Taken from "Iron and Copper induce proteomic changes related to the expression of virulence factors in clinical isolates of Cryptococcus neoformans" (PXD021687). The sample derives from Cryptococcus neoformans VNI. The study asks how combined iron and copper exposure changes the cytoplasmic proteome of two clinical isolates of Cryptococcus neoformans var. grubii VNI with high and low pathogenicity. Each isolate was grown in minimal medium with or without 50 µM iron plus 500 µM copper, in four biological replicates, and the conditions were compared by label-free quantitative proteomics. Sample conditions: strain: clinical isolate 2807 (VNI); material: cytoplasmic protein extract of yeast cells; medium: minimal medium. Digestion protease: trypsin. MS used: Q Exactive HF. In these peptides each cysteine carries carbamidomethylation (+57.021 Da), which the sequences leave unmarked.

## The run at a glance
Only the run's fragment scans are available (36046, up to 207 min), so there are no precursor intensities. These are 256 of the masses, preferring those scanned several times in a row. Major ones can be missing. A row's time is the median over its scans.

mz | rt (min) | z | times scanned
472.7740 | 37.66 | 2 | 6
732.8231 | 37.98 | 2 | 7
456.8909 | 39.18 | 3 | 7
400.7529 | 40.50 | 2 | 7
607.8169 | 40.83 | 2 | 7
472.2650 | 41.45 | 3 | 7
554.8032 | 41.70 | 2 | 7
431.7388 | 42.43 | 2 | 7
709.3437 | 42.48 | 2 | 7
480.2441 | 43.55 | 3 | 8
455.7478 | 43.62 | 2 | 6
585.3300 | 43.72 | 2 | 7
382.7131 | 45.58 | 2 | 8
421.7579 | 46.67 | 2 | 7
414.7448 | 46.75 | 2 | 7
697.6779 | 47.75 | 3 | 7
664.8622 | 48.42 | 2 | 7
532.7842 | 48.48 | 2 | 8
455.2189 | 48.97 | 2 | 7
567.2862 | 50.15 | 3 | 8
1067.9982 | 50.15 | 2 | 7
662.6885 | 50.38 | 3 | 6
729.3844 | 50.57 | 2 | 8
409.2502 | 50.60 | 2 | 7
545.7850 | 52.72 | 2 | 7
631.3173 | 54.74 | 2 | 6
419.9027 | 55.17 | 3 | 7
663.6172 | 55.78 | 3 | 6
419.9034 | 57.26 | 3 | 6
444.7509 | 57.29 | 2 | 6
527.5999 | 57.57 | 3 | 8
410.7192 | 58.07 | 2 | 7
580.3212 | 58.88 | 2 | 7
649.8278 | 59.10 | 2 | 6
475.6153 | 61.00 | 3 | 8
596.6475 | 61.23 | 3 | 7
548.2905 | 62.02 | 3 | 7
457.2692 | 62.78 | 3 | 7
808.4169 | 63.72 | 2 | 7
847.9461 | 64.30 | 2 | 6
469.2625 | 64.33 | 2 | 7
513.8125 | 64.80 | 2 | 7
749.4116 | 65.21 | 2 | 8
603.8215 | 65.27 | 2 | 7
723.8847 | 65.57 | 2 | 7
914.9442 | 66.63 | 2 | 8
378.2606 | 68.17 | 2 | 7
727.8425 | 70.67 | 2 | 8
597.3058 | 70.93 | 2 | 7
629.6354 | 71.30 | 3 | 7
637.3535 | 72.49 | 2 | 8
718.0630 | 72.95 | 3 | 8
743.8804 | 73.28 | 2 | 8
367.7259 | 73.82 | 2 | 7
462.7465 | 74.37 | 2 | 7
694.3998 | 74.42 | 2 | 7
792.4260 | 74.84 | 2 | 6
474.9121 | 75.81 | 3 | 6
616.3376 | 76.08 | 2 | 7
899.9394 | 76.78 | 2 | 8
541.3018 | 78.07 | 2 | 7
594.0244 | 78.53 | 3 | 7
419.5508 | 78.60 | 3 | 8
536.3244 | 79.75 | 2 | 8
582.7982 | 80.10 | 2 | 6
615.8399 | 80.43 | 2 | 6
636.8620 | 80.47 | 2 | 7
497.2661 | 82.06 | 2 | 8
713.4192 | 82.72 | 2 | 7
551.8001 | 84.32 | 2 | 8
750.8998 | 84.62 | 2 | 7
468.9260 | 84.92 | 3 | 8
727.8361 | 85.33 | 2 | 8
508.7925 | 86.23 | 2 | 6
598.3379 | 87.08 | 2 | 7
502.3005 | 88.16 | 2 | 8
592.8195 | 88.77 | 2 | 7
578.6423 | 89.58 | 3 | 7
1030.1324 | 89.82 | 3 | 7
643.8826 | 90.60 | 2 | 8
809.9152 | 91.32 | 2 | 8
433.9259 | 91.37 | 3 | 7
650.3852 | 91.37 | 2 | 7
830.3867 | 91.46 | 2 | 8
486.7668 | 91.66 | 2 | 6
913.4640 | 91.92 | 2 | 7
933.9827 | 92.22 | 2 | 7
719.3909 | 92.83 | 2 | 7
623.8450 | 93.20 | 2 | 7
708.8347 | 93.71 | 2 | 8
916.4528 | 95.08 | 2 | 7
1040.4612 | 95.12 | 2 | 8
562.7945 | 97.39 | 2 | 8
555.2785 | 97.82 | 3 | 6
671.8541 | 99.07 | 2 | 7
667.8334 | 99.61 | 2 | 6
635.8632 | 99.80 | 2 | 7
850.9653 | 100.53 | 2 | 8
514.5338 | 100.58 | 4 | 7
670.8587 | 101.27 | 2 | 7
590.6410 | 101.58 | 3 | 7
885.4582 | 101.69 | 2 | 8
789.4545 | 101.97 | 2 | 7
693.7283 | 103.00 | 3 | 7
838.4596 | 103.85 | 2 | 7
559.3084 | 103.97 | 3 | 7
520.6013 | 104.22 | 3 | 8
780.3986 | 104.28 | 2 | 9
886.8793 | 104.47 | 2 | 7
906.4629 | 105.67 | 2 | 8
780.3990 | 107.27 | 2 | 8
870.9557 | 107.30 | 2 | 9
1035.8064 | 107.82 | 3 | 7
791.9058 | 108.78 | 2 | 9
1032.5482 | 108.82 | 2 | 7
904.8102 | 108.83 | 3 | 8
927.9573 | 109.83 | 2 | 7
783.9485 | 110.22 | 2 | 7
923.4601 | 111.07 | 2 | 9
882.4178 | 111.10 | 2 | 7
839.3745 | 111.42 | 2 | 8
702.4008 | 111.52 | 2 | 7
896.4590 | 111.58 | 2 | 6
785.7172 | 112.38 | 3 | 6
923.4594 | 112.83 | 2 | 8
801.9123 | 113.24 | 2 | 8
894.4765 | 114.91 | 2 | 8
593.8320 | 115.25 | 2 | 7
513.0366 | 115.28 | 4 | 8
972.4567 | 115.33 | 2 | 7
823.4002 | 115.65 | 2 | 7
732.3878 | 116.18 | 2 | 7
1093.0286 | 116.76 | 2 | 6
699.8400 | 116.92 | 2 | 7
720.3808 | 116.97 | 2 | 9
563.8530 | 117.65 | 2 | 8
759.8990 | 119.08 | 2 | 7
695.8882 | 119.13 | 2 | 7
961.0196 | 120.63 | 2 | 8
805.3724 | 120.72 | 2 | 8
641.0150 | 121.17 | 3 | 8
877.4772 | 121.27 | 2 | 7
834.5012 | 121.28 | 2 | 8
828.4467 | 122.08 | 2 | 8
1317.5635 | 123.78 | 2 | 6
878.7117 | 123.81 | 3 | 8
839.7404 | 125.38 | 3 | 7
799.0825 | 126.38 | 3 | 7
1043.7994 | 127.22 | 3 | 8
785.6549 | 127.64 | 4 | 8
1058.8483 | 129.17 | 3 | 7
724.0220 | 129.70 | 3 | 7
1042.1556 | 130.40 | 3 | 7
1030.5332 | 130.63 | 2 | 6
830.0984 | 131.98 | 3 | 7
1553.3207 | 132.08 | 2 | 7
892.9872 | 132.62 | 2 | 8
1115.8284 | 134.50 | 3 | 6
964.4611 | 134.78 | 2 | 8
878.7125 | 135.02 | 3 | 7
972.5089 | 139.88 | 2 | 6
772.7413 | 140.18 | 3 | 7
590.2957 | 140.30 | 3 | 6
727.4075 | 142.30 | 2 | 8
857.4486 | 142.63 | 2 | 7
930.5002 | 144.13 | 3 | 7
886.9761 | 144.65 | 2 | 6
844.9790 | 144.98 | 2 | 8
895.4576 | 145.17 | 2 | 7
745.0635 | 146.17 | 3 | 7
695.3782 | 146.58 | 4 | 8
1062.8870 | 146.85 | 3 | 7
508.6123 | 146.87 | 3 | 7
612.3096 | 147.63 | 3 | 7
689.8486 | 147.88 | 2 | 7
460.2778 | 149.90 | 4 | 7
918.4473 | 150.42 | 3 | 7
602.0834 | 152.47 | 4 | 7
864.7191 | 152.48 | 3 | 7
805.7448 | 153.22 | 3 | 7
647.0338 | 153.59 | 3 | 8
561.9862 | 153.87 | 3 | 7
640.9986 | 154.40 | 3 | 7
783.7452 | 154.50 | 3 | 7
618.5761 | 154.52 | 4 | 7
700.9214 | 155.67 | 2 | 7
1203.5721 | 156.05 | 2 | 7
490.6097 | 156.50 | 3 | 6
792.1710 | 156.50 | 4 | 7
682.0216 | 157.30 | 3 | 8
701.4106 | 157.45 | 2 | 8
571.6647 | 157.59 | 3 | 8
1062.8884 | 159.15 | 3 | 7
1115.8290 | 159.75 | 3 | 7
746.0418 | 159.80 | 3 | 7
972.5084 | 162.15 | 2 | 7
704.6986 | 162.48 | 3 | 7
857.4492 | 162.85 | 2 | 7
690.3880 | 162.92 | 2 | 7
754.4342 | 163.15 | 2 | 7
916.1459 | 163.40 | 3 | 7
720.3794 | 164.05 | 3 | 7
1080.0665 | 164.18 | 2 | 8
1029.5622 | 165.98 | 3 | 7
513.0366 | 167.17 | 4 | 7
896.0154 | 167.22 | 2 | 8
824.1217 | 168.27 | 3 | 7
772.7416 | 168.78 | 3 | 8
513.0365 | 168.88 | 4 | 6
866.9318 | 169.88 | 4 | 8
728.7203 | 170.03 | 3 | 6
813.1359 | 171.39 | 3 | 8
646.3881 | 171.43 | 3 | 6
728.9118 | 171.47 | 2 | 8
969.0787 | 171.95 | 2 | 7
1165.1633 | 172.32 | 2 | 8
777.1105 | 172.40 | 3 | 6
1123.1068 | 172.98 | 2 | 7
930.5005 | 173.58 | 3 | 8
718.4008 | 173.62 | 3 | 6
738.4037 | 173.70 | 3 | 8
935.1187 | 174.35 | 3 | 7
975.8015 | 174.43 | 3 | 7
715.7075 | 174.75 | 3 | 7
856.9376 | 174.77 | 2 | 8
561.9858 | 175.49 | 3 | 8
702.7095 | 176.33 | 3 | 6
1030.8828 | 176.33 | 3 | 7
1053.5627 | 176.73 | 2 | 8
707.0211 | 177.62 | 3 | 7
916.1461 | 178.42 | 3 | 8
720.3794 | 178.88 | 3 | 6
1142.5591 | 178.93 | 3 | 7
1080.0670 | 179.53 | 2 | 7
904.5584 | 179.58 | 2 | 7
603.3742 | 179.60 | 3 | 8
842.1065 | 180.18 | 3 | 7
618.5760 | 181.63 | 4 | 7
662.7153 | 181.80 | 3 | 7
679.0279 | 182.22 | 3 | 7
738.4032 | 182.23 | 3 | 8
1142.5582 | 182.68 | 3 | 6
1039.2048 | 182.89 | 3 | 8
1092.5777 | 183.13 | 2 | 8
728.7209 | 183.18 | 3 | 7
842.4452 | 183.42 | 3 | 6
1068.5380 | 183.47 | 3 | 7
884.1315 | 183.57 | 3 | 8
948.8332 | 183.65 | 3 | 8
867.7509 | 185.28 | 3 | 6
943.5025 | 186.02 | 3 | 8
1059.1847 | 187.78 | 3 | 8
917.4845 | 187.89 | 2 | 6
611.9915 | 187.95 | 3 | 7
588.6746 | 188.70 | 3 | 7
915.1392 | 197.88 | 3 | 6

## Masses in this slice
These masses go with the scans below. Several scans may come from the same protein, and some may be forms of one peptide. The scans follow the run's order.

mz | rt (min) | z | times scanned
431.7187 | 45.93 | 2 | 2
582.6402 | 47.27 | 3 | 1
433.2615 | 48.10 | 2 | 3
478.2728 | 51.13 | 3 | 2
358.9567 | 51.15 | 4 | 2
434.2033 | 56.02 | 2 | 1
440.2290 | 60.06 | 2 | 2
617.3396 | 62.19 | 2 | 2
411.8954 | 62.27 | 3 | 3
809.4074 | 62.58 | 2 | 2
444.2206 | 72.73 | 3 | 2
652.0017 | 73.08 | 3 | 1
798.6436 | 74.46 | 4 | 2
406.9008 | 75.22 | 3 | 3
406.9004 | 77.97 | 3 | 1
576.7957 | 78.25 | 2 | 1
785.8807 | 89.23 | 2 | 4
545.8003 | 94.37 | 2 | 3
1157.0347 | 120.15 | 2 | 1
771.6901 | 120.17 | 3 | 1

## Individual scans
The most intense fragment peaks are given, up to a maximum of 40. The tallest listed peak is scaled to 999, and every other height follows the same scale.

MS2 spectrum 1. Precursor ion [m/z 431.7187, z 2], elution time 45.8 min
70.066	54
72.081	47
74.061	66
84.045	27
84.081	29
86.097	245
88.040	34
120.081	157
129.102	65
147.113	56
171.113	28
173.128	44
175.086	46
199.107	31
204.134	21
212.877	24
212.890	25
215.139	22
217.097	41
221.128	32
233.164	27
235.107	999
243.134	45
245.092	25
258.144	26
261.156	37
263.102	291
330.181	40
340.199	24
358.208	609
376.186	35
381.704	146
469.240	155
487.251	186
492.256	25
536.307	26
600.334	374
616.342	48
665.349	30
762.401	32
Ranking:
1. DFIEPGGK | 99%
Matched peaks: 147.11 y1 +K, 204.13 y2 +G, 261.16 y3 +G, 358.21 y4 +P, 487.25 y5 +E, 600.33 y6 +I, 263.10 b2 +DF, 376.19 b3 +I, 129.10 y1-H2O, 340.20 y4-H2O, 469.24 y5-H2O, 245.09 b2-H2O, 88.04 a1, 235.11 a2, 215.14 int. IE-CO, 243.13 int. IE, 70.07 immonium P, 84.05 immonium E-H2O, 84.08 immonium K-NH3, 86.10 immonium L/I, 120.08 immonium F

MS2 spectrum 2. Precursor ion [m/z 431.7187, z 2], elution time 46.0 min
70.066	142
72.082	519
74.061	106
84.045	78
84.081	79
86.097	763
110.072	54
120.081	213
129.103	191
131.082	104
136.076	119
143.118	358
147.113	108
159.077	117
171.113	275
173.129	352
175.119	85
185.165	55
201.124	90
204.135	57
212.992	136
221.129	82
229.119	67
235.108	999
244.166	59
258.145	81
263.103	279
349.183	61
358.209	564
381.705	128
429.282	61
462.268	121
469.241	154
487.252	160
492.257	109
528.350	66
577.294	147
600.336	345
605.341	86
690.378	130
The same precursor as scan 1 and at about the same time. The peaks in common include that scan's b2, y1, y2, y4, y5 and y6.
Ranking:
1. DFIEPGGK | 99%
Matched peaks: 147.11 y1 +K, 204.14 y2 +G, 358.21 y4 +PG, 487.25 y5 +E, 600.34 y6 +I, 263.10 b2 +DF, 129.10 y1-H2O, 469.24 y5-H2O, 235.11 a2, 70.07 immonium P, 84.05 immonium E-H2O, 84.08 immonium K-NH3, 86.10 immonium L/I, 120.08 immonium F

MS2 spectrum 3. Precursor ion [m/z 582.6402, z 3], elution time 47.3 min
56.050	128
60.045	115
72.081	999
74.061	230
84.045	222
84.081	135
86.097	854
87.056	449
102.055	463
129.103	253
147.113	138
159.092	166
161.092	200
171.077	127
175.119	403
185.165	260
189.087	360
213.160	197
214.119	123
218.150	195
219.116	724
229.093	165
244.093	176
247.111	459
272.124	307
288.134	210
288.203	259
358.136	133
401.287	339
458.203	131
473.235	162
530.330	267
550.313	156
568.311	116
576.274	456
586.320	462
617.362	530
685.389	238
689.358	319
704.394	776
Ranking:
1. KENTIVNNESSEIIR | 99%
Matched peaks: 175.12 y1 +R, 288.20 y2 +I, 401.29 y3 +I, 530.33 y4 +E, 617.36 y5 +S, 704.39 y6 +S, 473.24 b4, 586.32 b5 +I, 685.39 b6 +V, 568.31 b5-H2O, 185.17 int. IV-CO, 213.16 int. IV, 214.12 int. VN, 229.09 int. NN, 244.09 int. EN, 358.14 int. NNE, 60.05 immonium S, 72.08 immonium V, 74.06 immonium T, 84.05 immonium E-H2O, 84.08 immonium K-NH3, 86.10 immonium L/I, 87.06 immonium N, 102.06 immonium E

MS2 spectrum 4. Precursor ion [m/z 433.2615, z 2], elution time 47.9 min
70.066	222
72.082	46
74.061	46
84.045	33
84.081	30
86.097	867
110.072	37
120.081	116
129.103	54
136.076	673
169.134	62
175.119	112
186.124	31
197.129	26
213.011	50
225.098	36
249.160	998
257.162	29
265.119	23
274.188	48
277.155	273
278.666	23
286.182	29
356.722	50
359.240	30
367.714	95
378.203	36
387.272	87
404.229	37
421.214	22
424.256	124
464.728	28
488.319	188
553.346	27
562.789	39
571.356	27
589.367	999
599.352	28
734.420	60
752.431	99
Ranking:
1. LYTTIVR | 99%
Matched peaks: 175.12 y1 +R, 274.19 y2 +V, 387.27 y3 +I, 488.32 y4 +T, 589.37 y5 +T, 752.43 y6 +Y, 277.16 b2 +LY, 378.20 b3 +T, 257.16 y2-NH3, 571.36 y5-H2O, 286.18 y5-H2O^2, 734.42 y6-H2O, 367.71 y6-H2O^2, 249.16 a2, 424.26 precursor-H2O^2, 265.12 int. YT, 72.08 immonium V, 74.06 immonium T, 86.10 immonium L/I, 136.08 immonium Y

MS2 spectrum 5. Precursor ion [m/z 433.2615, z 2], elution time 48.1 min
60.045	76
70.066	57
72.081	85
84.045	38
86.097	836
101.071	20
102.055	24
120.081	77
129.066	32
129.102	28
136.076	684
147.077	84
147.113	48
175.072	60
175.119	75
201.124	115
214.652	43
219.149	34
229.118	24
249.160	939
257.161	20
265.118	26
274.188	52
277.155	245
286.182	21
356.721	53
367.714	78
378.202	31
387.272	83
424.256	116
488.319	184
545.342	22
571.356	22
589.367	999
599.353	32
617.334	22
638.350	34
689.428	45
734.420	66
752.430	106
Same precursor as scan 4 and at about the same time. The peaks in common include that scan's b2, b3, y1, y2, y3, y4, y5 and y6.
Ranking:
1. LYTTIVR | 99%
Matched peaks: 175.12 y1 +R, 274.19 y2 +V, 387.27 y3 +I, 488.32 y4 +T, 589.37 y5 +T, 752.43 y6 +Y, 277.16 b2 +LY, 378.20 b3 +T, 257.16 y2-NH3, 571.36 y5-H2O, 286.18 y5-H2O^2, 734.42 y6-H2O, 367.71 y6-H2O^2, 249.16 a2, 424.26 precursor-H2O^2, 265.12 int. YT, 72.08 immonium V, 86.10 immonium L/I, 136.08 immonium Y

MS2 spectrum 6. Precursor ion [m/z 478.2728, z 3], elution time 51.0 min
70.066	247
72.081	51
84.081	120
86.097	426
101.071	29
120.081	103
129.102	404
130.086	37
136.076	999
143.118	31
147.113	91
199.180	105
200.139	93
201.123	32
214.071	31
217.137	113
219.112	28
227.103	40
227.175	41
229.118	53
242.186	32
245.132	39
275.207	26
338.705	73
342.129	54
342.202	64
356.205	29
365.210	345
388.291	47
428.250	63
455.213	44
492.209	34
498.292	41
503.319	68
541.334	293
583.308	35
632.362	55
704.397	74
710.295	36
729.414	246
Ranking:
1. AKLDLYPEDLKK | 99%
Matched peaks: 147.11 y1 +K, 275.21 y2 +K, 388.29 y3 +L, 503.32 y4 +D, 632.36 y5 +E, 729.41 y6 +P, 365.21 y6^2, 200.14 b2 +AK, 428.25 b4 +LD, 541.33 b5 +L, 704.40 b6 +Y, 129.10 y1-H2O, 130.09 y1-NH3, 356.21 y6-H2O^2, 201.12 int. LD-CO, 227.10 int. PE, 229.12 int. LD, 242.19 int. KL, 342.13 int. PED, 342.20 int. LDL, 455.21 int. PEDL, 583.31 int. PEDLK, 70.07 immonium P, 84.08 immonium K-NH3, 86.10 immonium L/I, 136.08 immonium Y

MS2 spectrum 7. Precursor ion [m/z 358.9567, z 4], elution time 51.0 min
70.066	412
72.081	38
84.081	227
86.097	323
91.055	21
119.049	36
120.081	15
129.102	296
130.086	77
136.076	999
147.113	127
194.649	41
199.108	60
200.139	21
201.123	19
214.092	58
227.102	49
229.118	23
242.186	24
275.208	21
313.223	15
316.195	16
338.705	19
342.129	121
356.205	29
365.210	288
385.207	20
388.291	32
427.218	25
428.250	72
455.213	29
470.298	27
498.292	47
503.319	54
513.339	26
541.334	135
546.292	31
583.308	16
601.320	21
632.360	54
The same neutral mass as scan 6, in a different charge state and at about the same time. Recurring here: that scan's b4, b5, y1, y2, y3, y4, y5 and y6^2.
Ranking:
1. AKLDLYPEDLKK | 99%
Matched peaks: 147.11 y1 +K, 275.21 y2 +K, 388.29 y3 +L, 194.65 y3^2, 503.32 y4 +D, 632.36 y5 +E, 365.21 y6^2 +P, 200.14 b2 +AK, 313.22 b3 +L, 428.25 b4 +D, 541.33 b5 +L, 129.10 y1-H2O, 130.09 y1-NH3, 356.21 y6-H2O^2, 513.34 a5, 199.11 int. PE-CO, 201.12 int. LD-CO, 227.10 int. PE, 229.12 int. LD, 242.19 int. KL, 342.13 int. PED, 455.21 int. PEDL, 470.30 int. KLDL, 583.31 int. PEDLK, 70.07 immonium P, 84.08 immonium K-NH3, 86.10 immonium L/I, 136.08 immonium Y

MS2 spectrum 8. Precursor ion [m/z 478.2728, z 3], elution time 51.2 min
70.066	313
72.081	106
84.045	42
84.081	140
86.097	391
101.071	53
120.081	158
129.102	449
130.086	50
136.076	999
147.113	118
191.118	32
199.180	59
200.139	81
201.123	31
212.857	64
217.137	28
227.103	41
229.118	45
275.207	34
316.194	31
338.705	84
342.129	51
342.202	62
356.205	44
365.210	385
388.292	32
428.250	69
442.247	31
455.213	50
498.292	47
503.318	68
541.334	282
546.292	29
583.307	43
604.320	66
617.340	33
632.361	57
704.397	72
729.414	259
The same precursor as scan 6 and at about the same time. Shared peaks include scan 6's b6, y1, y2, y3, y4, y5, y6 and y6^2.
Ranking:
1. AKLDLYPEDLKK | 99%
Matched peaks: 147.11 y1 +K, 275.21 y2 +K, 388.29 y3 +L, 503.32 y4 +D, 632.36 y5 +E, 729.41 y6 +P, 365.21 y6^2, 617.34 y10^2, 200.14 b2 +AK, 428.25 b4 +LD, 541.33 b5 +L, 704.40 b6 +Y, 129.10 y1-H2O, 130.09 y1-NH3, 356.21 y6-H2O^2, 201.12 int. LD-CO, 227.10 int. PE, 229.12 int. LD, 342.13 int. PED, 342.20 int. LDL, 455.21 int. PEDL, 583.31 int. PEDLK, 70.07 immonium P, 84.05 immonium E-H2O, 84.08 immonium K-NH3, 86.10 immonium L/I, 136.08 immonium Y

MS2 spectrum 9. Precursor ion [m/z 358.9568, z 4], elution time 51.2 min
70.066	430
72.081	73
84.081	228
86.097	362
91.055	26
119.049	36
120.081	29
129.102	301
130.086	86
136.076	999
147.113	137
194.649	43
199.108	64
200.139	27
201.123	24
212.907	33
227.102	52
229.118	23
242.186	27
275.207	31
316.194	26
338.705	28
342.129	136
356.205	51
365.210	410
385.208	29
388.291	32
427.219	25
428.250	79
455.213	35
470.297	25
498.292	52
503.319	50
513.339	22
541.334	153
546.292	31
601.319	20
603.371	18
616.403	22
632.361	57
The same precursor as scan 7 and at about the same time. Recurring here: scan 7's b5, y1, y2, y3, y3^2, y4, y5 and y6^2.
Ranking:
1. AKLDLYPEDLKK | 99%
Matched peaks: 147.11 y1 +K, 275.21 y2 +K, 388.29 y3 +L, 194.65 y3^2, 503.32 y4 +D, 632.36 y5 +E, 365.21 y6^2 +P, 200.14 b2 +AK, 428.25 b4 +LD, 541.33 b5 +L, 129.10 y1-H2O, 130.09 y1-NH3, 356.21 y6-H2O^2, 513.34 a5, 199.11 int. PE-CO, 201.12 int. LD-CO, 227.10 int. PE, 229.12 int. LD, 242.19 int. KL, 342.13 int. PED, 455.21 int. PEDL, 470.30 int. KLDL, 70.07 immonium P, 84.08 immonium K-NH3, 86.10 immonium L/I, 136.08 immonium Y

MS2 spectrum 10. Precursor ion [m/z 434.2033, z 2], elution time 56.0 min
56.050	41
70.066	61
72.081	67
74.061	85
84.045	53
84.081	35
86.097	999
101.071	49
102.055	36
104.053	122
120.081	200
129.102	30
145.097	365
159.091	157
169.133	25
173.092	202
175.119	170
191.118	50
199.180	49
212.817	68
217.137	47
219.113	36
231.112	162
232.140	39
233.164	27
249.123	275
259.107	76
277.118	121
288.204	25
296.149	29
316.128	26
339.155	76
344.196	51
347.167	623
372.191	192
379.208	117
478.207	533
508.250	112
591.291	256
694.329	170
Ranking:
1. EFLMGDR | 95%
Matched peaks: 175.12 y1 +R, 347.17 y3 +GD, 478.21 y4 +M, 591.29 y5 +L, 296.15 y5^2, 277.12 b2 +EF, 259.11 b2-H2O, 372.19 b3-H2O, 102.06 a1, 249.12 a2, 84.05 immonium E-H2O, 86.10 immonium L/I, 104.05 immonium M, 120.08 immonium F

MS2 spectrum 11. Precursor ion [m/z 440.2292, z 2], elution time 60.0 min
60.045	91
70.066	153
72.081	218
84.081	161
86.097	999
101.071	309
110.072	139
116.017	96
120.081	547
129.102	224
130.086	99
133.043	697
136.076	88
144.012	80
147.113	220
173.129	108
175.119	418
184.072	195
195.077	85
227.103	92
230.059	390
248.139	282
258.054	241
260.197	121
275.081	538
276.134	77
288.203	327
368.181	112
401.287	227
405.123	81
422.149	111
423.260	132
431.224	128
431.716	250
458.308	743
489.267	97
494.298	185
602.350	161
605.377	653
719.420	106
Ranking:
1. CNFGLIR | 99%
Matched peaks: 175.12 y1 +R, 288.20 y2 +I, 401.29 y3 +L, 458.31 y4 +G, 605.38 y5 +F, 719.42 y6 +N, 275.08 b2 +CN, 422.15 b3 +F, 258.05 b2-NH3, 405.12 b3-NH3, 133.04 a1, 431.22 precursor-H2O^2, 431.72 precursor-NH3^2, 86.10 immonium L/I, 120.08 immonium F

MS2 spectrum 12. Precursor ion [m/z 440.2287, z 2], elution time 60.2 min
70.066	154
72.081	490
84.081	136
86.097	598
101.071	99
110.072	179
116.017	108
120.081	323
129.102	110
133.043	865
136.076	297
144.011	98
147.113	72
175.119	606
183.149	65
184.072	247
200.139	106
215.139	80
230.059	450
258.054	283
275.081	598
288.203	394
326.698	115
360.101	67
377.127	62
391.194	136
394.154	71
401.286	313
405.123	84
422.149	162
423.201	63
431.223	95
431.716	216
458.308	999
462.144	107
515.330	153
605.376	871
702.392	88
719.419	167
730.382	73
The same precursor as scan 11 and at about the same time. The peaks in common include that scan's b2, b3, y1, y2, y3, y4, y5 and y6.
Ranking:
1. CNFGLIR | 99%
Matched peaks: 175.12 y1 +R, 288.20 y2 +I, 401.29 y3 +L, 458.31 y4 +G, 605.38 y5 +F, 719.42 y6 +N, 275.08 b2 +CN, 422.15 b3 +F, 702.39 y6-NH3, 258.05 b2-NH3, 405.12 b3-NH3, 462.14 b4-NH3, 133.04 a1, 394.15 a3, 431.22 precursor-H2O^2, 431.72 precursor-NH3^2, 86.10 immonium L/I, 120.08 immonium F

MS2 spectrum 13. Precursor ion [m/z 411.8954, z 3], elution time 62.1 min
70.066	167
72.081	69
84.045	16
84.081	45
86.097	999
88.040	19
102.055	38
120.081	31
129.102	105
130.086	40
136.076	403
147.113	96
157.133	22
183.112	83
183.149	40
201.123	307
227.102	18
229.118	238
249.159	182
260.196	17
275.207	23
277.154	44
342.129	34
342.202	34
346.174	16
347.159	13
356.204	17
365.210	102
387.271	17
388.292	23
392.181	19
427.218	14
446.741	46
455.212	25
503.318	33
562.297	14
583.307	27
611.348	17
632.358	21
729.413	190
Relative to scan 6, the neutral mass is about 199.13 Da lighter. Recurring here: scan 6's y1, y2, y3, y4, y5, y6 and y6^2. Moved by the same mass: scan 6's b4 to 229.12 (b2 here), b5 to 342.20 (b3 here).
Ranking:
1. LDLYPEDLKK | 99%
Matched peaks: 147.11 y1 +K, 275.21 y2 +K, 388.29 y3 +L, 503.32 y4 +D, 632.36 y5 +E, 729.41 y6 +P, 365.21 y6^2, 446.74 y7^2 +Y, 229.12 b2 +LD, 342.20 b3 +L, 129.10 y1-H2O, 130.09 y1-NH3, 356.20 y6-H2O^2, 201.12 a2, 227.10 int. PE, 249.16 int. LY-CO, 277.15 int. LY, 342.13 int. PED, 392.18 int. DLY, 455.21 int. PEDL, 583.31 int. PEDLK, 70.07 immonium P, 84.05 immonium E-H2O, 84.08 immonium K-NH3, 86.10 immonium L/I, 88.04 immonium D, 102.06 immonium E, 136.08 immonium Y

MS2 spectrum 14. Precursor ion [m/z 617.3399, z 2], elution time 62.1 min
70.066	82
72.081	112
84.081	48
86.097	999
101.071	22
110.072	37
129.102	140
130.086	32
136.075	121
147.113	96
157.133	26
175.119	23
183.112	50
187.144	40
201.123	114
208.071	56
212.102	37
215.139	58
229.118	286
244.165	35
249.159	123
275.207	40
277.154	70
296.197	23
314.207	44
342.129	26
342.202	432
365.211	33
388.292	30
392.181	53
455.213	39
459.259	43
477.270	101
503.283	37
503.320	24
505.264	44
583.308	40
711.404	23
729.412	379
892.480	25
The same neutral mass as scan 13, in a different charge state and at about the same time. The peaks in common include that scan's b2, b3, y1, y2, y3, y4, y6 and y6^2.
Ranking:
1. LDLYPEDLKK | 99%
Matched peaks: 147.11 y1 +K, 275.21 y2 +K, 388.29 y3 +L, 503.32 y4 +D, 729.41 y6 +PE, 365.21 y6^2, 892.48 y7 +Y, 503.28 y8^2 +L, 229.12 b2 +LD, 342.20 b3 +L, 505.26 b4 +Y, 129.10 y1-H2O, 130.09 y1-NH3, 711.40 y6-H2O, 201.12 a2, 314.21 a3, 477.27 a4, 249.16 int. LY-CO, 277.15 int. LY, 342.13 int. PED, 392.18 int. DLY, 455.21 int. PEDL, 583.31 int. PEDLK, 70.07 immonium P, 84.08 immonium K-NH3, 86.10 immonium L/I, 136.08 immonium Y

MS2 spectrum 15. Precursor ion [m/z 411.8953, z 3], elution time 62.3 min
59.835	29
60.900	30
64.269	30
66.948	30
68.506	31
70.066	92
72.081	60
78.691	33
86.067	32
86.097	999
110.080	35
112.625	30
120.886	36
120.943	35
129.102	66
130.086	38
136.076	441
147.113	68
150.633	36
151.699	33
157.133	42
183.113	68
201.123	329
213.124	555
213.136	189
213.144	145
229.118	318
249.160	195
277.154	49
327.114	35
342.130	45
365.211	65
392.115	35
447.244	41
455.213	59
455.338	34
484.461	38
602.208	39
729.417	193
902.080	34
Same precursor as scan 13 and at about the same time. The peaks in common include that scan's b2, y1, y6 and y6^2.
Ranking:
1. LDLYPEDLKK | 90%
Matched peaks: 147.11 y1 +K, 729.42 y6, 365.21 y6^2, 229.12 b2 +LD, 129.10 y1-H2O, 130.09 y1-NH3, 201.12 a2, 249.16 int. LY-CO, 277.15 int. LY, 342.13 int. PED, 455.21 int. PEDL, 70.07 immonium P, 86.10 immonium L/I, 136.08 immonium Y

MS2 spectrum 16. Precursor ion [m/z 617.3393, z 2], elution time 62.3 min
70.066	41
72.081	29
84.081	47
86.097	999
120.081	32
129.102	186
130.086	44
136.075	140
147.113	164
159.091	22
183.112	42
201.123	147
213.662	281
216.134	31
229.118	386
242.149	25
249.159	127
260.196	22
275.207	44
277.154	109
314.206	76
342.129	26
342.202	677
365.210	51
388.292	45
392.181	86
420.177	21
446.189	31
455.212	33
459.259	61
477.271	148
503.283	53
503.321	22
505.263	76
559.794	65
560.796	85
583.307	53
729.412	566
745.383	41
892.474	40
The same neutral mass as scan 15, at another charge and at about the same time. The peaks in common include scan 15's b2, y1, y6 and y6^2.
Ranking:
1. LDLYPEDLKK | 99%
Matched peaks: 147.11 y1 +K, 275.21 y2 +K, 388.29 y3 +L, 503.32 y4 +D, 729.41 y6 +PE, 365.21 y6^2, 892.47 y7 +Y, 503.28 y8^2 +L, 560.80 y9^2 +D, 229.12 b2 +LD, 342.20 b3 +L, 505.26 b4 +Y, 129.10 y1-H2O, 130.09 y1-NH3, 201.12 a2, 314.21 a3, 477.27 a4, 249.16 int. LY-CO, 277.15 int. LY, 342.13 int. PED, 392.18 int. DLY, 455.21 int. PEDL, 583.31 int. PEDLK, 70.07 immonium P, 84.08 immonium K-NH3, 86.10 immonium L/I, 136.08 immonium Y

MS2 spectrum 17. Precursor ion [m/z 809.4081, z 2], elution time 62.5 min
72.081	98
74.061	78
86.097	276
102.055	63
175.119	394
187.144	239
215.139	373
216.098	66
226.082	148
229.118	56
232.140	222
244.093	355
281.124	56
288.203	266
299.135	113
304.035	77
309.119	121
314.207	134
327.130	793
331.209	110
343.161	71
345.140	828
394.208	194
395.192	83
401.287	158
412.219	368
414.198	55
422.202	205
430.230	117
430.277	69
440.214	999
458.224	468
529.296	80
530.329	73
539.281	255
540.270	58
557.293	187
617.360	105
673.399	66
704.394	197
Against scan 3, this peptide measures about 128.10 Da lighter. Shared peaks include scan 3's y1, y2, y3, y4, y5 and y6. Shifted by that mass: scan 3's b4 to 345.14 (b3 here), b5 to 458.22 (b4 here), b6 to 557.29 (b5 here).
Ranking:
1. ENTIVNNESSEIIR | 99%
Matched peaks: 175.12 y1 +R, 288.20 y2 +I, 401.29 y3 +I, 530.33 y4 +E, 617.36 y5 +S, 704.39 y6 +S, 244.09 b2 +EN, 345.14 b3 +T, 458.22 b4 +I, 557.29 b5 +V, 226.08 b2-H2O, 327.13 b3-H2O, 440.21 b4-H2O, 539.28 b5-H2O, 540.27 b5-NH3, 102.06 a1, 216.10 a2, 430.23 a4, 529.30 a5, 72.08 immonium V, 74.06 immonium T, 86.10 immonium L/I
Likely interfering peptide: TIVENAGEEGSVVVGR (2+, m/z 808.42): 215.14 b2, 232.14 y2, 314.21 b3, 331.21 y3, 430.28 y4, 673.40 y7

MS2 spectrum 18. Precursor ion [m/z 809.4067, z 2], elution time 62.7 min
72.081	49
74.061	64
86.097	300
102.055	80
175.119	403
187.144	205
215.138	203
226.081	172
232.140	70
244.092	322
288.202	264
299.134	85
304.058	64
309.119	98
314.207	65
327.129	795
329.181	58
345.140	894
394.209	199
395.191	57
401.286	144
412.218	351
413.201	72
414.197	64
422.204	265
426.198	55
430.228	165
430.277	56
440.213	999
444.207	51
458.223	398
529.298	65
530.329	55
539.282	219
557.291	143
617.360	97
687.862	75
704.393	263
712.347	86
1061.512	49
Same precursor as scan 17 and at about the same time. The peaks in common include that scan's b4, b5, y1, y2, y3, y4, y5 and y6.
Ranking:
1. ENTIVNNESSEIIR | 99%
Matched peaks: 175.12 y1 +R, 288.20 y2 +I, 401.29 y3 +I, 530.33 y4 +E, 617.36 y5 +S, 704.39 y6 +S, 1061.51 y9 +NNE, 687.86 y12^2 +TIV, 244.09 b2 +EN, 345.14 b3 +T, 458.22 b4 +I, 557.29 b5 +V, 226.08 b2-H2O, 327.13 b3-H2O, 440.21 b4-H2O, 539.28 b5-H2O, 102.06 a1, 430.23 a4, 529.30 a5, 187.14 int. TI-CO, 215.14 int. TI, 314.21 int. TIV, 329.18 int. NTI, 72.08 immonium V, 74.06 immonium T, 86.10 immonium L/I

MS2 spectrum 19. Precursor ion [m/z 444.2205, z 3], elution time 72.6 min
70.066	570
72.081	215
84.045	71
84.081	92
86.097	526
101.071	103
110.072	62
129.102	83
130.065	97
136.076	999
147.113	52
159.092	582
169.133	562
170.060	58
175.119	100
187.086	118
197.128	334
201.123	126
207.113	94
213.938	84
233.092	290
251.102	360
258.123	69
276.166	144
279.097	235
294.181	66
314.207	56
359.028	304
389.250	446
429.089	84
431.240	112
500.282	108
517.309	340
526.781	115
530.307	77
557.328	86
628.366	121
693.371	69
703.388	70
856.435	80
Ranking:
1. YDPVYYVHFK | 99%
Matched peaks: 147.11 y1 +K, 294.18 y2 +F, 431.24 y3 +H, 530.31 y4 +V, 693.37 y5 +Y, 856.44 y6 +Y, 526.78 y8^2 +PV, 279.10 b2 +YD, 129.10 y1-H2O, 251.10 a2, 70.07 immonium P, 72.08 immonium V, 84.08 immonium K-NH3, 110.07 immonium H, 136.08 immonium Y
Likely interfering peptide: DKTVIAWQLTR (3+, m/z 444.25): 175.12 y1, 276.17 y2, 389.25 y3, 517.31 y4, 557.33 b5, 628.37 b6, 703.39 y5

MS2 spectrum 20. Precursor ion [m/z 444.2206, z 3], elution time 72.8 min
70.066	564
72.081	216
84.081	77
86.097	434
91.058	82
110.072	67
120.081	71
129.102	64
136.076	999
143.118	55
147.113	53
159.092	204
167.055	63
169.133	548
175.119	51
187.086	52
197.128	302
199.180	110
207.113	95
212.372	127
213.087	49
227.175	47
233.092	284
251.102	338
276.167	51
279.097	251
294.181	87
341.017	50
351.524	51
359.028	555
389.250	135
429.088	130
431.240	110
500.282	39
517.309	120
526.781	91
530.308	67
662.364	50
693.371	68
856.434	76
The same precursor as scan 19 and at about the same time. Shared peaks include scan 19's b2, y1, y2, y3, y4, y5, y6 and y8^2.
Ranking:
1. YDPVYYVHFK | 99%
Matched peaks: 147.11 y1 +K, 294.18 y2 +F, 431.24 y3 +H, 530.31 y4 +V, 693.37 y5 +Y, 856.43 y6 +Y, 526.78 y8^2 +PV, 351.52 y8^3, 279.10 b2 +YD, 129.10 y1-H2O, 251.10 a2, 169.13 int. PV-CO, 197.13 int. PV, 213.09 int. DP, 70.07 immonium P, 72.08 immonium V, 84.08 immonium K-NH3, 110.07 immonium H, 120.08 immonium F, 136.08 immonium Y

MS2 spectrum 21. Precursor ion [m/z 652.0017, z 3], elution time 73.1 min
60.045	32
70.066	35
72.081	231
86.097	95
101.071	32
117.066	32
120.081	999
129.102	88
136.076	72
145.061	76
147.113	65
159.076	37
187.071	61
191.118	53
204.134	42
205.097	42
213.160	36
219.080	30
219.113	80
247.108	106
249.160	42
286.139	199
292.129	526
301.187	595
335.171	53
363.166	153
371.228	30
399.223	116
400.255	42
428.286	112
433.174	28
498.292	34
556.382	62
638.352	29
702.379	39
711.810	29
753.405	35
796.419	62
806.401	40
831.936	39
Ranking:
1. SGFASTQDAYEAAVKPLAK | 90%
Matched peaks: 147.11 y1 +K, 428.29 y4 +PLA, 556.38 y5 +K, 638.35 y12^2, 702.38 y13^2 +Q, 796.42 y15^2 +ST, 831.94 y16^2 +A, 145.06 b2 +SG, 292.13 b3 +F, 363.17 b4 +A, 129.10 y1-H2O, 60.05 a1, 117.07 a2, 335.17 a4, 159.08 int. AS, 187.07 int. DA, 191.12 int. FA-CO, 205.10 int. GF, 219.11 int. FA, 70.07 immonium P, 72.08 immonium V, 86.10 immonium L/I, 101.07 immonium Q, 120.08 immonium F, 136.08 immonium Y

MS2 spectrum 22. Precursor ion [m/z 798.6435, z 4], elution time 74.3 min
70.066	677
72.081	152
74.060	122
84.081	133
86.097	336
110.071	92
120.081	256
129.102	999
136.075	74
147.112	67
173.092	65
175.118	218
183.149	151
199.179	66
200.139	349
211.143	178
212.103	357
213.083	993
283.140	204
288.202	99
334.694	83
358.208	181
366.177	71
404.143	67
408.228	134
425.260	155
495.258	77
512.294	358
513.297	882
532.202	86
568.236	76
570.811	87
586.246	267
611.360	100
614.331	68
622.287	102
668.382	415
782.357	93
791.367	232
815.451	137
Ranking:
1. ASAKPAPASAHDNDTFPNATSDPLFGVSHLR | 90%
Matched peaks: 175.12 y1 +R, 288.20 y2 +L, 425.26 y3 +H, 512.29 y4 +S, 611.36 y5 +V, 668.38 y6 +G, 334.69 y6^2, 815.45 y7 +F, 408.23 y7^2, 513.30 y9^2 +PL, 570.81 y10^2 +D, 614.33 y11^2 +S, 358.21 b4, 495.26 b11^2, 791.37 b16^2, 212.10 b3-H2O, 782.36 b16-H2O^2, 173.09 int. AT, 183.15 int. PL-CO, 200.14 int. AK, 211.14 int. PL, 283.14 int. PNA, 586.25 int. PNATSD, 70.07 immonium P, 72.08 immonium V, 74.06 immonium T, 84.08 immonium K-NH3, 86.10 immonium L/I, 110.07 immonium H, 120.08 immonium F

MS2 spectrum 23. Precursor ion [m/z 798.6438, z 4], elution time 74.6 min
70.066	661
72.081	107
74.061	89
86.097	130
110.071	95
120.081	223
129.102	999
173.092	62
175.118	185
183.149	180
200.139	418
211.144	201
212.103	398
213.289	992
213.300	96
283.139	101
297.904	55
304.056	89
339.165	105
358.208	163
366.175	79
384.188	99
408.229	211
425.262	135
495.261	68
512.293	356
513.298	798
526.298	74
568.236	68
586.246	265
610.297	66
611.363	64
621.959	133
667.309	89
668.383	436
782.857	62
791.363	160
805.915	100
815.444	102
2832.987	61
The same precursor as scan 22 and at about the same time. Recurring here: that scan's y1, y3, y4, y5, y6, y7, y7^2 and y9^2.
Ranking:
1. ASAKPAPASAHDNDTFPNATSDPLFGVSHLR | 90%
Matched peaks: 175.12 y1 +R, 425.26 y3 +HL, 512.29 y4 +S, 611.36 y5 +V, 668.38 y6 +G, 815.44 y7 +F, 408.23 y7^2, 513.30 y9^2 +PL, 805.92 y15^2, 358.21 b4, 526.30 b6 +PA, 495.26 b11^2, 667.31 b14^2 +DND, 791.36 b16^2 +TF, 621.96 b19^3 +PNA, 212.10 b3-H2O, 782.86 b16-NH3^2, 173.09 int. AT, 183.15 int. PL-CO, 200.14 int. AK, 211.14 int. PL, 283.14 int. PNA, 384.19 int. PNAT, 586.25 int. PNATSD, 70.07 immonium P, 72.08 immonium V, 74.06 immonium T, 86.10 immonium L/I, 110.07 immonium H, 120.08 immonium F

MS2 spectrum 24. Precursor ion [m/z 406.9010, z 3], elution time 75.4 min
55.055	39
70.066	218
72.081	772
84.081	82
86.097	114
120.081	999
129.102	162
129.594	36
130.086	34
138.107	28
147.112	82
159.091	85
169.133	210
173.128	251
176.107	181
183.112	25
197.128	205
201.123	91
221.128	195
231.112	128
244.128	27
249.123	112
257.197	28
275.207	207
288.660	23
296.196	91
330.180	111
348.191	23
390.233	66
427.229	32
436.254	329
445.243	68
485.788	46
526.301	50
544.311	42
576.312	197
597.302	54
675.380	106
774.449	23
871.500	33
Ranking:
1. FTVPVVWDKK | 99%
Matched peaks: 147.11 y1 +K, 275.21 y2 +K, 138.11 y2^2, 390.23 y3 +D, 576.31 y4 +W, 288.66 y4^2, 675.38 y5 +V, 774.45 y6 +V, 871.50 y7 +P, 436.25 y7^2, 485.79 y8^2 +V, 249.12 b2 +FT, 348.19 b3 +V, 445.24 b4 +P, 544.31 b5 +V, 129.10 y1-H2O, 130.09 y1-NH3, 257.20 y2-H2O, 129.59 y2-NH3^2, 231.11 b2-H2O, 330.18 b3-H2O, 427.23 b4-H2O, 526.30 b5-H2O, 221.13 a2, 169.13 int. VP-CO, 173.13 int. TV-CO, 183.11 int. TV-H2O, 197.13 int. VP, 201.12 int. TV, 244.13 int. DK, 296.20 int. VPV, 597.30 int. PVVWD, 70.07 immonium P, 72.08 immonium V, 84.08 immonium K-NH3, 120.08 immonium F, 159.09 immonium W

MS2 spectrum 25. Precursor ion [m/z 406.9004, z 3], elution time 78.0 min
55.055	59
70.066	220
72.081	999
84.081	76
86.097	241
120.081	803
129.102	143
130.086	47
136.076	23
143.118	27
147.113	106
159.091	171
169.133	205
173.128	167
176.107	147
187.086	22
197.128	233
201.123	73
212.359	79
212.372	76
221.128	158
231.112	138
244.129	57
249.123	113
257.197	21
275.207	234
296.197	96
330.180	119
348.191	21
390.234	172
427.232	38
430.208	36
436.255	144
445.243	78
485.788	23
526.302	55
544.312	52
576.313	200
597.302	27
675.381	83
Same precursor as scan 24, but 3 min later. Recurring here: that scan's b5, y1, y2, y3, y4, y5, y7^2 and y8^2.
Ranking:
1. FTVPVVWDKK | 99%
Matched peaks: 147.11 y1 +K, 275.21 y2 +K, 390.23 y3 +D, 576.31 y4 +W, 675.38 y5 +V, 436.26 y7^2 +PV, 485.79 y8^2 +V, 249.12 b2 +FT, 348.19 b3 +V, 445.24 b4 +P, 544.31 b5 +V, 129.10 y1-H2O, 130.09 y1-NH3, 257.20 y2-H2O, 231.11 b2-H2O, 330.18 b3-H2O, 427.23 b4-H2O, 526.30 b5-H2O, 221.13 a2, 169.13 int. VP-CO, 173.13 int. TV-CO, 197.13 int. VP, 201.12 int. TV, 244.13 int. DK, 296.20 int. VPV, 430.21 int. WDK, 597.30 int. PVVWD, 70.07 immonium P, 72.08 immonium V, 84.08 immonium K-NH3, 120.08 immonium F, 159.09 immonium W

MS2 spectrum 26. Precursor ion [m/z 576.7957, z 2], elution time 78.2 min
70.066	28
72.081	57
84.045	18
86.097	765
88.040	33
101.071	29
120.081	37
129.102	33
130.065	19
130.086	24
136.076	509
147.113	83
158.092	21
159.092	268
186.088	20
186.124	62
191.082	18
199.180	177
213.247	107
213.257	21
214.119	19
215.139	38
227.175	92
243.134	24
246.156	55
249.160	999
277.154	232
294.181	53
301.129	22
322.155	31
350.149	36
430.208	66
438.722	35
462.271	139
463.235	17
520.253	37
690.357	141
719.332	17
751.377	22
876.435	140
Ranking:
1. LYWNNPAFK | 99%
Matched peaks: 147.11 y1 +K, 294.18 y2 +F, 462.27 y4 +PA, 690.36 y6 +NN, 876.44 y7 +W, 438.72 y7^2, 520.25 y8^2 +Y, 277.15 b2 +LY, 463.24 b3 +W, 129.10 y1-H2O, 130.09 y1-NH3, 430.21 y7-NH3^2, 249.16 a2, 301.13 int. WN, 322.16 int. YW-CO, 350.15 int. YW, 70.07 immonium P, 86.10 immonium L/I, 120.08 immonium F, 136.08 immonium Y, 159.09 immonium W

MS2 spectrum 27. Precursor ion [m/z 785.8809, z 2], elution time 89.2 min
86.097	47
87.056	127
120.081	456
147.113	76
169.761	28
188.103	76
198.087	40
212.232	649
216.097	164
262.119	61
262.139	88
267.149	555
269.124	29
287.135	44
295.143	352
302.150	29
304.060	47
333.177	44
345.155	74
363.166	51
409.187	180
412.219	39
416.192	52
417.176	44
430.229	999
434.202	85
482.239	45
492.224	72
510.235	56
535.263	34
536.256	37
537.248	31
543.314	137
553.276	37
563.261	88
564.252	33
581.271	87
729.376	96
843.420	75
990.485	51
Ranking:
1. FFNTAFNGELPADK | 99%
Matched peaks: 147.11 y1 +K, 262.14 y2 +D, 333.18 y3 +A, 430.23 y4 +P, 543.31 y5 +L, 729.38 y7 +GE, 843.42 y8 +N, 990.49 y9 +F, 295.14 b2 +FF, 409.19 b3 +N, 510.24 b4 +T, 581.27 b5 +A, 412.22 y4-H2O, 492.22 b4-H2O, 563.26 b5-H2O, 267.15 a2, 482.24 a4, 553.28 a5, 188.10 int. NT-CO, 198.09 int. NT-H2O, 216.10 int. NT, 262.12 int. FN, 269.12 int. NTA-H2O, 287.14 int. NTA, 345.16 int. FNT-H2O, 363.17 int. FNT, 434.20 int. FNTA, 86.10 immonium L/I, 87.06 immonium N, 120.08 immonium F

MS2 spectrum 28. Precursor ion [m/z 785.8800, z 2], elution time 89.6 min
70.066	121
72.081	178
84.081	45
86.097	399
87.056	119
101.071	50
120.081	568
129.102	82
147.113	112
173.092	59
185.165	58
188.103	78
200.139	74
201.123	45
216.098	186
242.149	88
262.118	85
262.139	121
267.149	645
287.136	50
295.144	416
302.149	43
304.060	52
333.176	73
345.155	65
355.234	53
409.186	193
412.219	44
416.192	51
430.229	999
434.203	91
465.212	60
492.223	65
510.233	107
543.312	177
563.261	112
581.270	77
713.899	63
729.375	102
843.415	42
Same precursor as scan 27 and at about the same time. Recurring here: scan 27's b5, y1, y2, y3, y4, y5, y7 and y8.
Ranking:
1. FFNTAFNGELPADK | 99%
Matched peaks: 147.11 y1 +K, 262.14 y2 +D, 333.18 y3 +A, 430.23 y4 +P, 543.31 y5 +L, 729.38 y7 +GE, 843.42 y8 +N, 295.14 b2 +FF, 409.19 b3 +N, 510.23 b4 +T, 581.27 b5 +A, 129.10 y1-H2O, 412.22 y4-H2O, 492.22 b4-H2O, 563.26 b5-H2O, 267.15 a2, 173.09 int. TA, 188.10 int. NT-CO, 216.10 int. NT, 262.12 int. FN, 287.14 int. NTA, 434.20 int. FNTA, 70.07 immonium P, 84.08 immonium K-NH3, 86.10 immonium L/I, 87.06 immonium N, 120.08 immonium F

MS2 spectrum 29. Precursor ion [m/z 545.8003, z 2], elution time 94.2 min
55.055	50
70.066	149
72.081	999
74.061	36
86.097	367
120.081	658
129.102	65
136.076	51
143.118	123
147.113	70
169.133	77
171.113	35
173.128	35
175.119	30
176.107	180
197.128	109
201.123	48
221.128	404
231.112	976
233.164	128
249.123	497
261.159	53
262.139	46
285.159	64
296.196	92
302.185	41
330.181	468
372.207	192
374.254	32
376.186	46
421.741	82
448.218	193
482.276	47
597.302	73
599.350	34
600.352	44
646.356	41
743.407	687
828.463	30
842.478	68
Relative to scan 25, this peptide measures about 128.09 Da lighter. The peaks in common include that scan's b2 and y1. Moved by the same mass, divided by the ion's charge: scan 25's y3 to 262.14 (y2 here), y4 to 448.22 (y3 here), y7^2 to 372.21 (y6^2 here), y8^2 to 421.74 (y7^2 here).
Ranking:
1. FTVPVVWDK | 99%
Matched peaks: 147.11 y1 +K, 262.14 y2 +D, 448.22 y3 +W, 646.36 y5 +VV, 743.41 y6 +P, 372.21 y6^2, 842.48 y7 +V, 421.74 y7^2, 249.12 b2 +FT, 129.10 y1-H2O, 231.11 b2-H2O, 330.18 b3-H2O, 221.13 a2, 169.13 int. VP-CO, 173.13 int. TV-CO, 197.13 int. VP, 201.12 int. TV, 296.20 int. VPV, 482.28 int. PVVW, 597.30 int. PVVWD, 70.07 immonium P, 72.08 immonium V, 74.06 immonium T, 120.08 immonium F

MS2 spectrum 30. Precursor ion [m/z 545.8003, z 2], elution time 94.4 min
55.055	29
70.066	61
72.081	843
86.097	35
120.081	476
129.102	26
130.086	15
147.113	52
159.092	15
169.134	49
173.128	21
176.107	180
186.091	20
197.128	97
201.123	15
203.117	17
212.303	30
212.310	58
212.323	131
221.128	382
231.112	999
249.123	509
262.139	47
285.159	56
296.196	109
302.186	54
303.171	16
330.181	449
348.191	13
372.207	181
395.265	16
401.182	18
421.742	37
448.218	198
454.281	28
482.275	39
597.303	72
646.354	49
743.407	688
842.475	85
The same precursor as scan 29 and at about the same time. Recurring here: scan 29's y1, y2, y3, y5, y6, y6^2, y7 and y7^2.
Ranking:
1. FTVPVVWDK | 99%
Matched peaks: 147.11 y1 +K, 262.14 y2 +D, 448.22 y3 +W, 646.35 y5 +VV, 743.41 y6 +P, 372.21 y6^2, 842.48 y7 +V, 421.74 y7^2, 249.12 b2 +FT, 348.19 b3 +V, 129.10 y1-H2O, 130.09 y1-NH3, 231.11 b2-H2O, 330.18 b3-H2O, 221.13 a2, 169.13 int. VP-CO, 173.13 int. TV-CO, 197.13 int. VP, 201.12 int. TV, 296.20 int. VPV, 395.27 int. VPVV, 401.18 int. VWD, 482.28 int. PVVW, 597.30 int. PVVWD, 70.07 immonium P, 72.08 immonium V, 120.08 immonium F, 159.09 immonium W

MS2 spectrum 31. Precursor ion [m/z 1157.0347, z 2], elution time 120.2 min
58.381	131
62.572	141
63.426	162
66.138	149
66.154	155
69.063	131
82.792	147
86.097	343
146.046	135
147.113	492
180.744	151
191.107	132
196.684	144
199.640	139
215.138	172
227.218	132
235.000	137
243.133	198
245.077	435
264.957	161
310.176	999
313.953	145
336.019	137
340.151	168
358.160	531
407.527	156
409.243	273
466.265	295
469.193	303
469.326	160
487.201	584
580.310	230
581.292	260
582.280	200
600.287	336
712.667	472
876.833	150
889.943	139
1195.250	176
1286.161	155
Ranking:
1. EIDELNDWVYNDINNGVYK | 99%
Matched peaks: 147.11 y1 +K, 310.18 y2 +Y, 409.24 y3 +V, 466.27 y4 +G, 580.31 y5 +N, 243.13 b2 +EI, 358.16 b3 +D, 487.20 b4 +E, 600.29 b5 +L, 340.15 b3-H2O, 469.19 b4-H2O, 582.28 b5-H2O, 215.14 a2, 245.08 int. DE, 86.10 immonium L/I

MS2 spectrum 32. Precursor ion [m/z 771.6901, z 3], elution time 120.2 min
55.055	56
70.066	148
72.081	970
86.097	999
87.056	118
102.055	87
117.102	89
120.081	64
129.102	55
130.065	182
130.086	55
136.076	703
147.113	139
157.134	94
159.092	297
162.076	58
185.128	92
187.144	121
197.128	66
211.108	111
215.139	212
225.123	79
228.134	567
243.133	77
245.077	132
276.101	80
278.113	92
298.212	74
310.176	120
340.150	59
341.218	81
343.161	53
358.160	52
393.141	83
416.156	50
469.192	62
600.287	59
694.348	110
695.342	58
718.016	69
The same neutral mass as scan 31, at another charge and at about the same time. Recurring here: that scan's b2, b3, b5, y1 and y2.
Ranking:
1. EIDELNDWVYNDINNGVYK | 90%
Matched peaks: 147.11 y1 +K, 310.18 y2 +Y, 694.35 y6, 243.13 b2 +EI, 358.16 b3 +D, 600.29 b5 +EL, 129.10 y1-H2O, 130.09 y1-NH3, 225.12 b2-H2O, 340.15 b3-H2O, 469.19 b4-H2O, 102.06 a1, 215.14 a2, 228.13 int. LN, 245.08 int. DE, 278.11 int. YN, 343.16 int. LND, 393.14 int. YND, 416.16 int. NDW, 72.08 immonium V, 86.10 immonium L/I, 87.06 immonium N, 136.08 immonium Y, 159.09 immonium W

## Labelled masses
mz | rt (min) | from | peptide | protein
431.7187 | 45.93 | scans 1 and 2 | DFIEPGGK | Glutathione S-transferase omega-like 2 (J9VZJ8)
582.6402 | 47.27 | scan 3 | KENTIVNNESSEIIR | Glutathione S-transferase omega-like 2 (J9VZJ8)
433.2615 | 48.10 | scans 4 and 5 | LYTTIVR | Glutathione S-transferase omega-like 2 (J9VZJ8)
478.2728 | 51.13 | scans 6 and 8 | AKLDLYPEDLKK | Glutathione S-transferase omega-like 2 (J9VZJ8)
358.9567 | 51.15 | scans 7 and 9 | AKLDLYPEDLKK | Glutathione S-transferase omega-like 2 (J9VZJ8)
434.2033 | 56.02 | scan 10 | EFLMGDR | Glutathione S-transferase omega-like 2 (J9VZJ8)
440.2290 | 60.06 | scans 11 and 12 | CNFGLIR | Glutathione S-transferase omega-like 2 (J9VZJ8)
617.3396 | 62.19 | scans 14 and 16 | LDLYPEDLKK | Glutathione S-transferase omega-like 2 (J9VZJ8)
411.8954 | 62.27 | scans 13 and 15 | LDLYPEDLKK | Glutathione S-transferase omega-like 2 (J9VZJ8)
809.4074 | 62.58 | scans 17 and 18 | ENTIVNNESSEIIR | Glutathione S-transferase omega-like 2 (J9VZJ8)
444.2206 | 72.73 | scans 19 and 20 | YDPVYYVHFK | Glutathione S-transferase omega-like 2 (J9VZJ8)
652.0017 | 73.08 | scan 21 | SGFASTQDAYEAAVKPLAK | Glutathione S-transferase omega-like 2 (J9VZJ8)
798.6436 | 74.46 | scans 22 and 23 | ASAKPAPASAHDNDTFPNATSDPLFGVSHLR | Glutathione S-transferase omega-like 2 (J9VZJ8)
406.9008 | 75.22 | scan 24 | FTVPVVWDKK | Glutathione S-transferase omega-like 2 (J9VZJ8)
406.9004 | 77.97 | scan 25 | FTVPVVWDKK | Glutathione S-transferase omega-like 2 (J9VZJ8)
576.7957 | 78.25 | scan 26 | LYWNNPAFK | Glutathione S-transferase omega-like 2 (J9VZJ8)
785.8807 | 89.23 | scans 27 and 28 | FFNTAFNGELPADK | Glutathione S-transferase omega-like 2 (J9VZJ8)
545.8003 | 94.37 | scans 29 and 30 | FTVPVVWDK | Glutathione S-transferase omega-like 2 (J9VZJ8)
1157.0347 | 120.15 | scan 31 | EIDELNDWVYNDINNGVYK | Glutathione S-transferase omega-like 2 (J9VZJ8)
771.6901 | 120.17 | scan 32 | EIDELNDWVYNDINNGVYK | Glutathione S-transferase omega-like 2 (J9VZJ8)

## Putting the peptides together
- Scans 1, 2, 3, 4, 5, 6, 7, 8, 9, 10, 11, 12, 13, 14, 15, 16, 17, 18, 19, 20, 21, 22, 23, 24, 25, 26, 27, 28, 29, 30, 31 and 32: 16 peptides of Glutathione S-transferase omega-like 2 (CNAG_01893, J9VZJ8). These scans cover residues 54-61, 118-148, 162-249, 263-269, 277-300 and 313-321 of its 358 residues.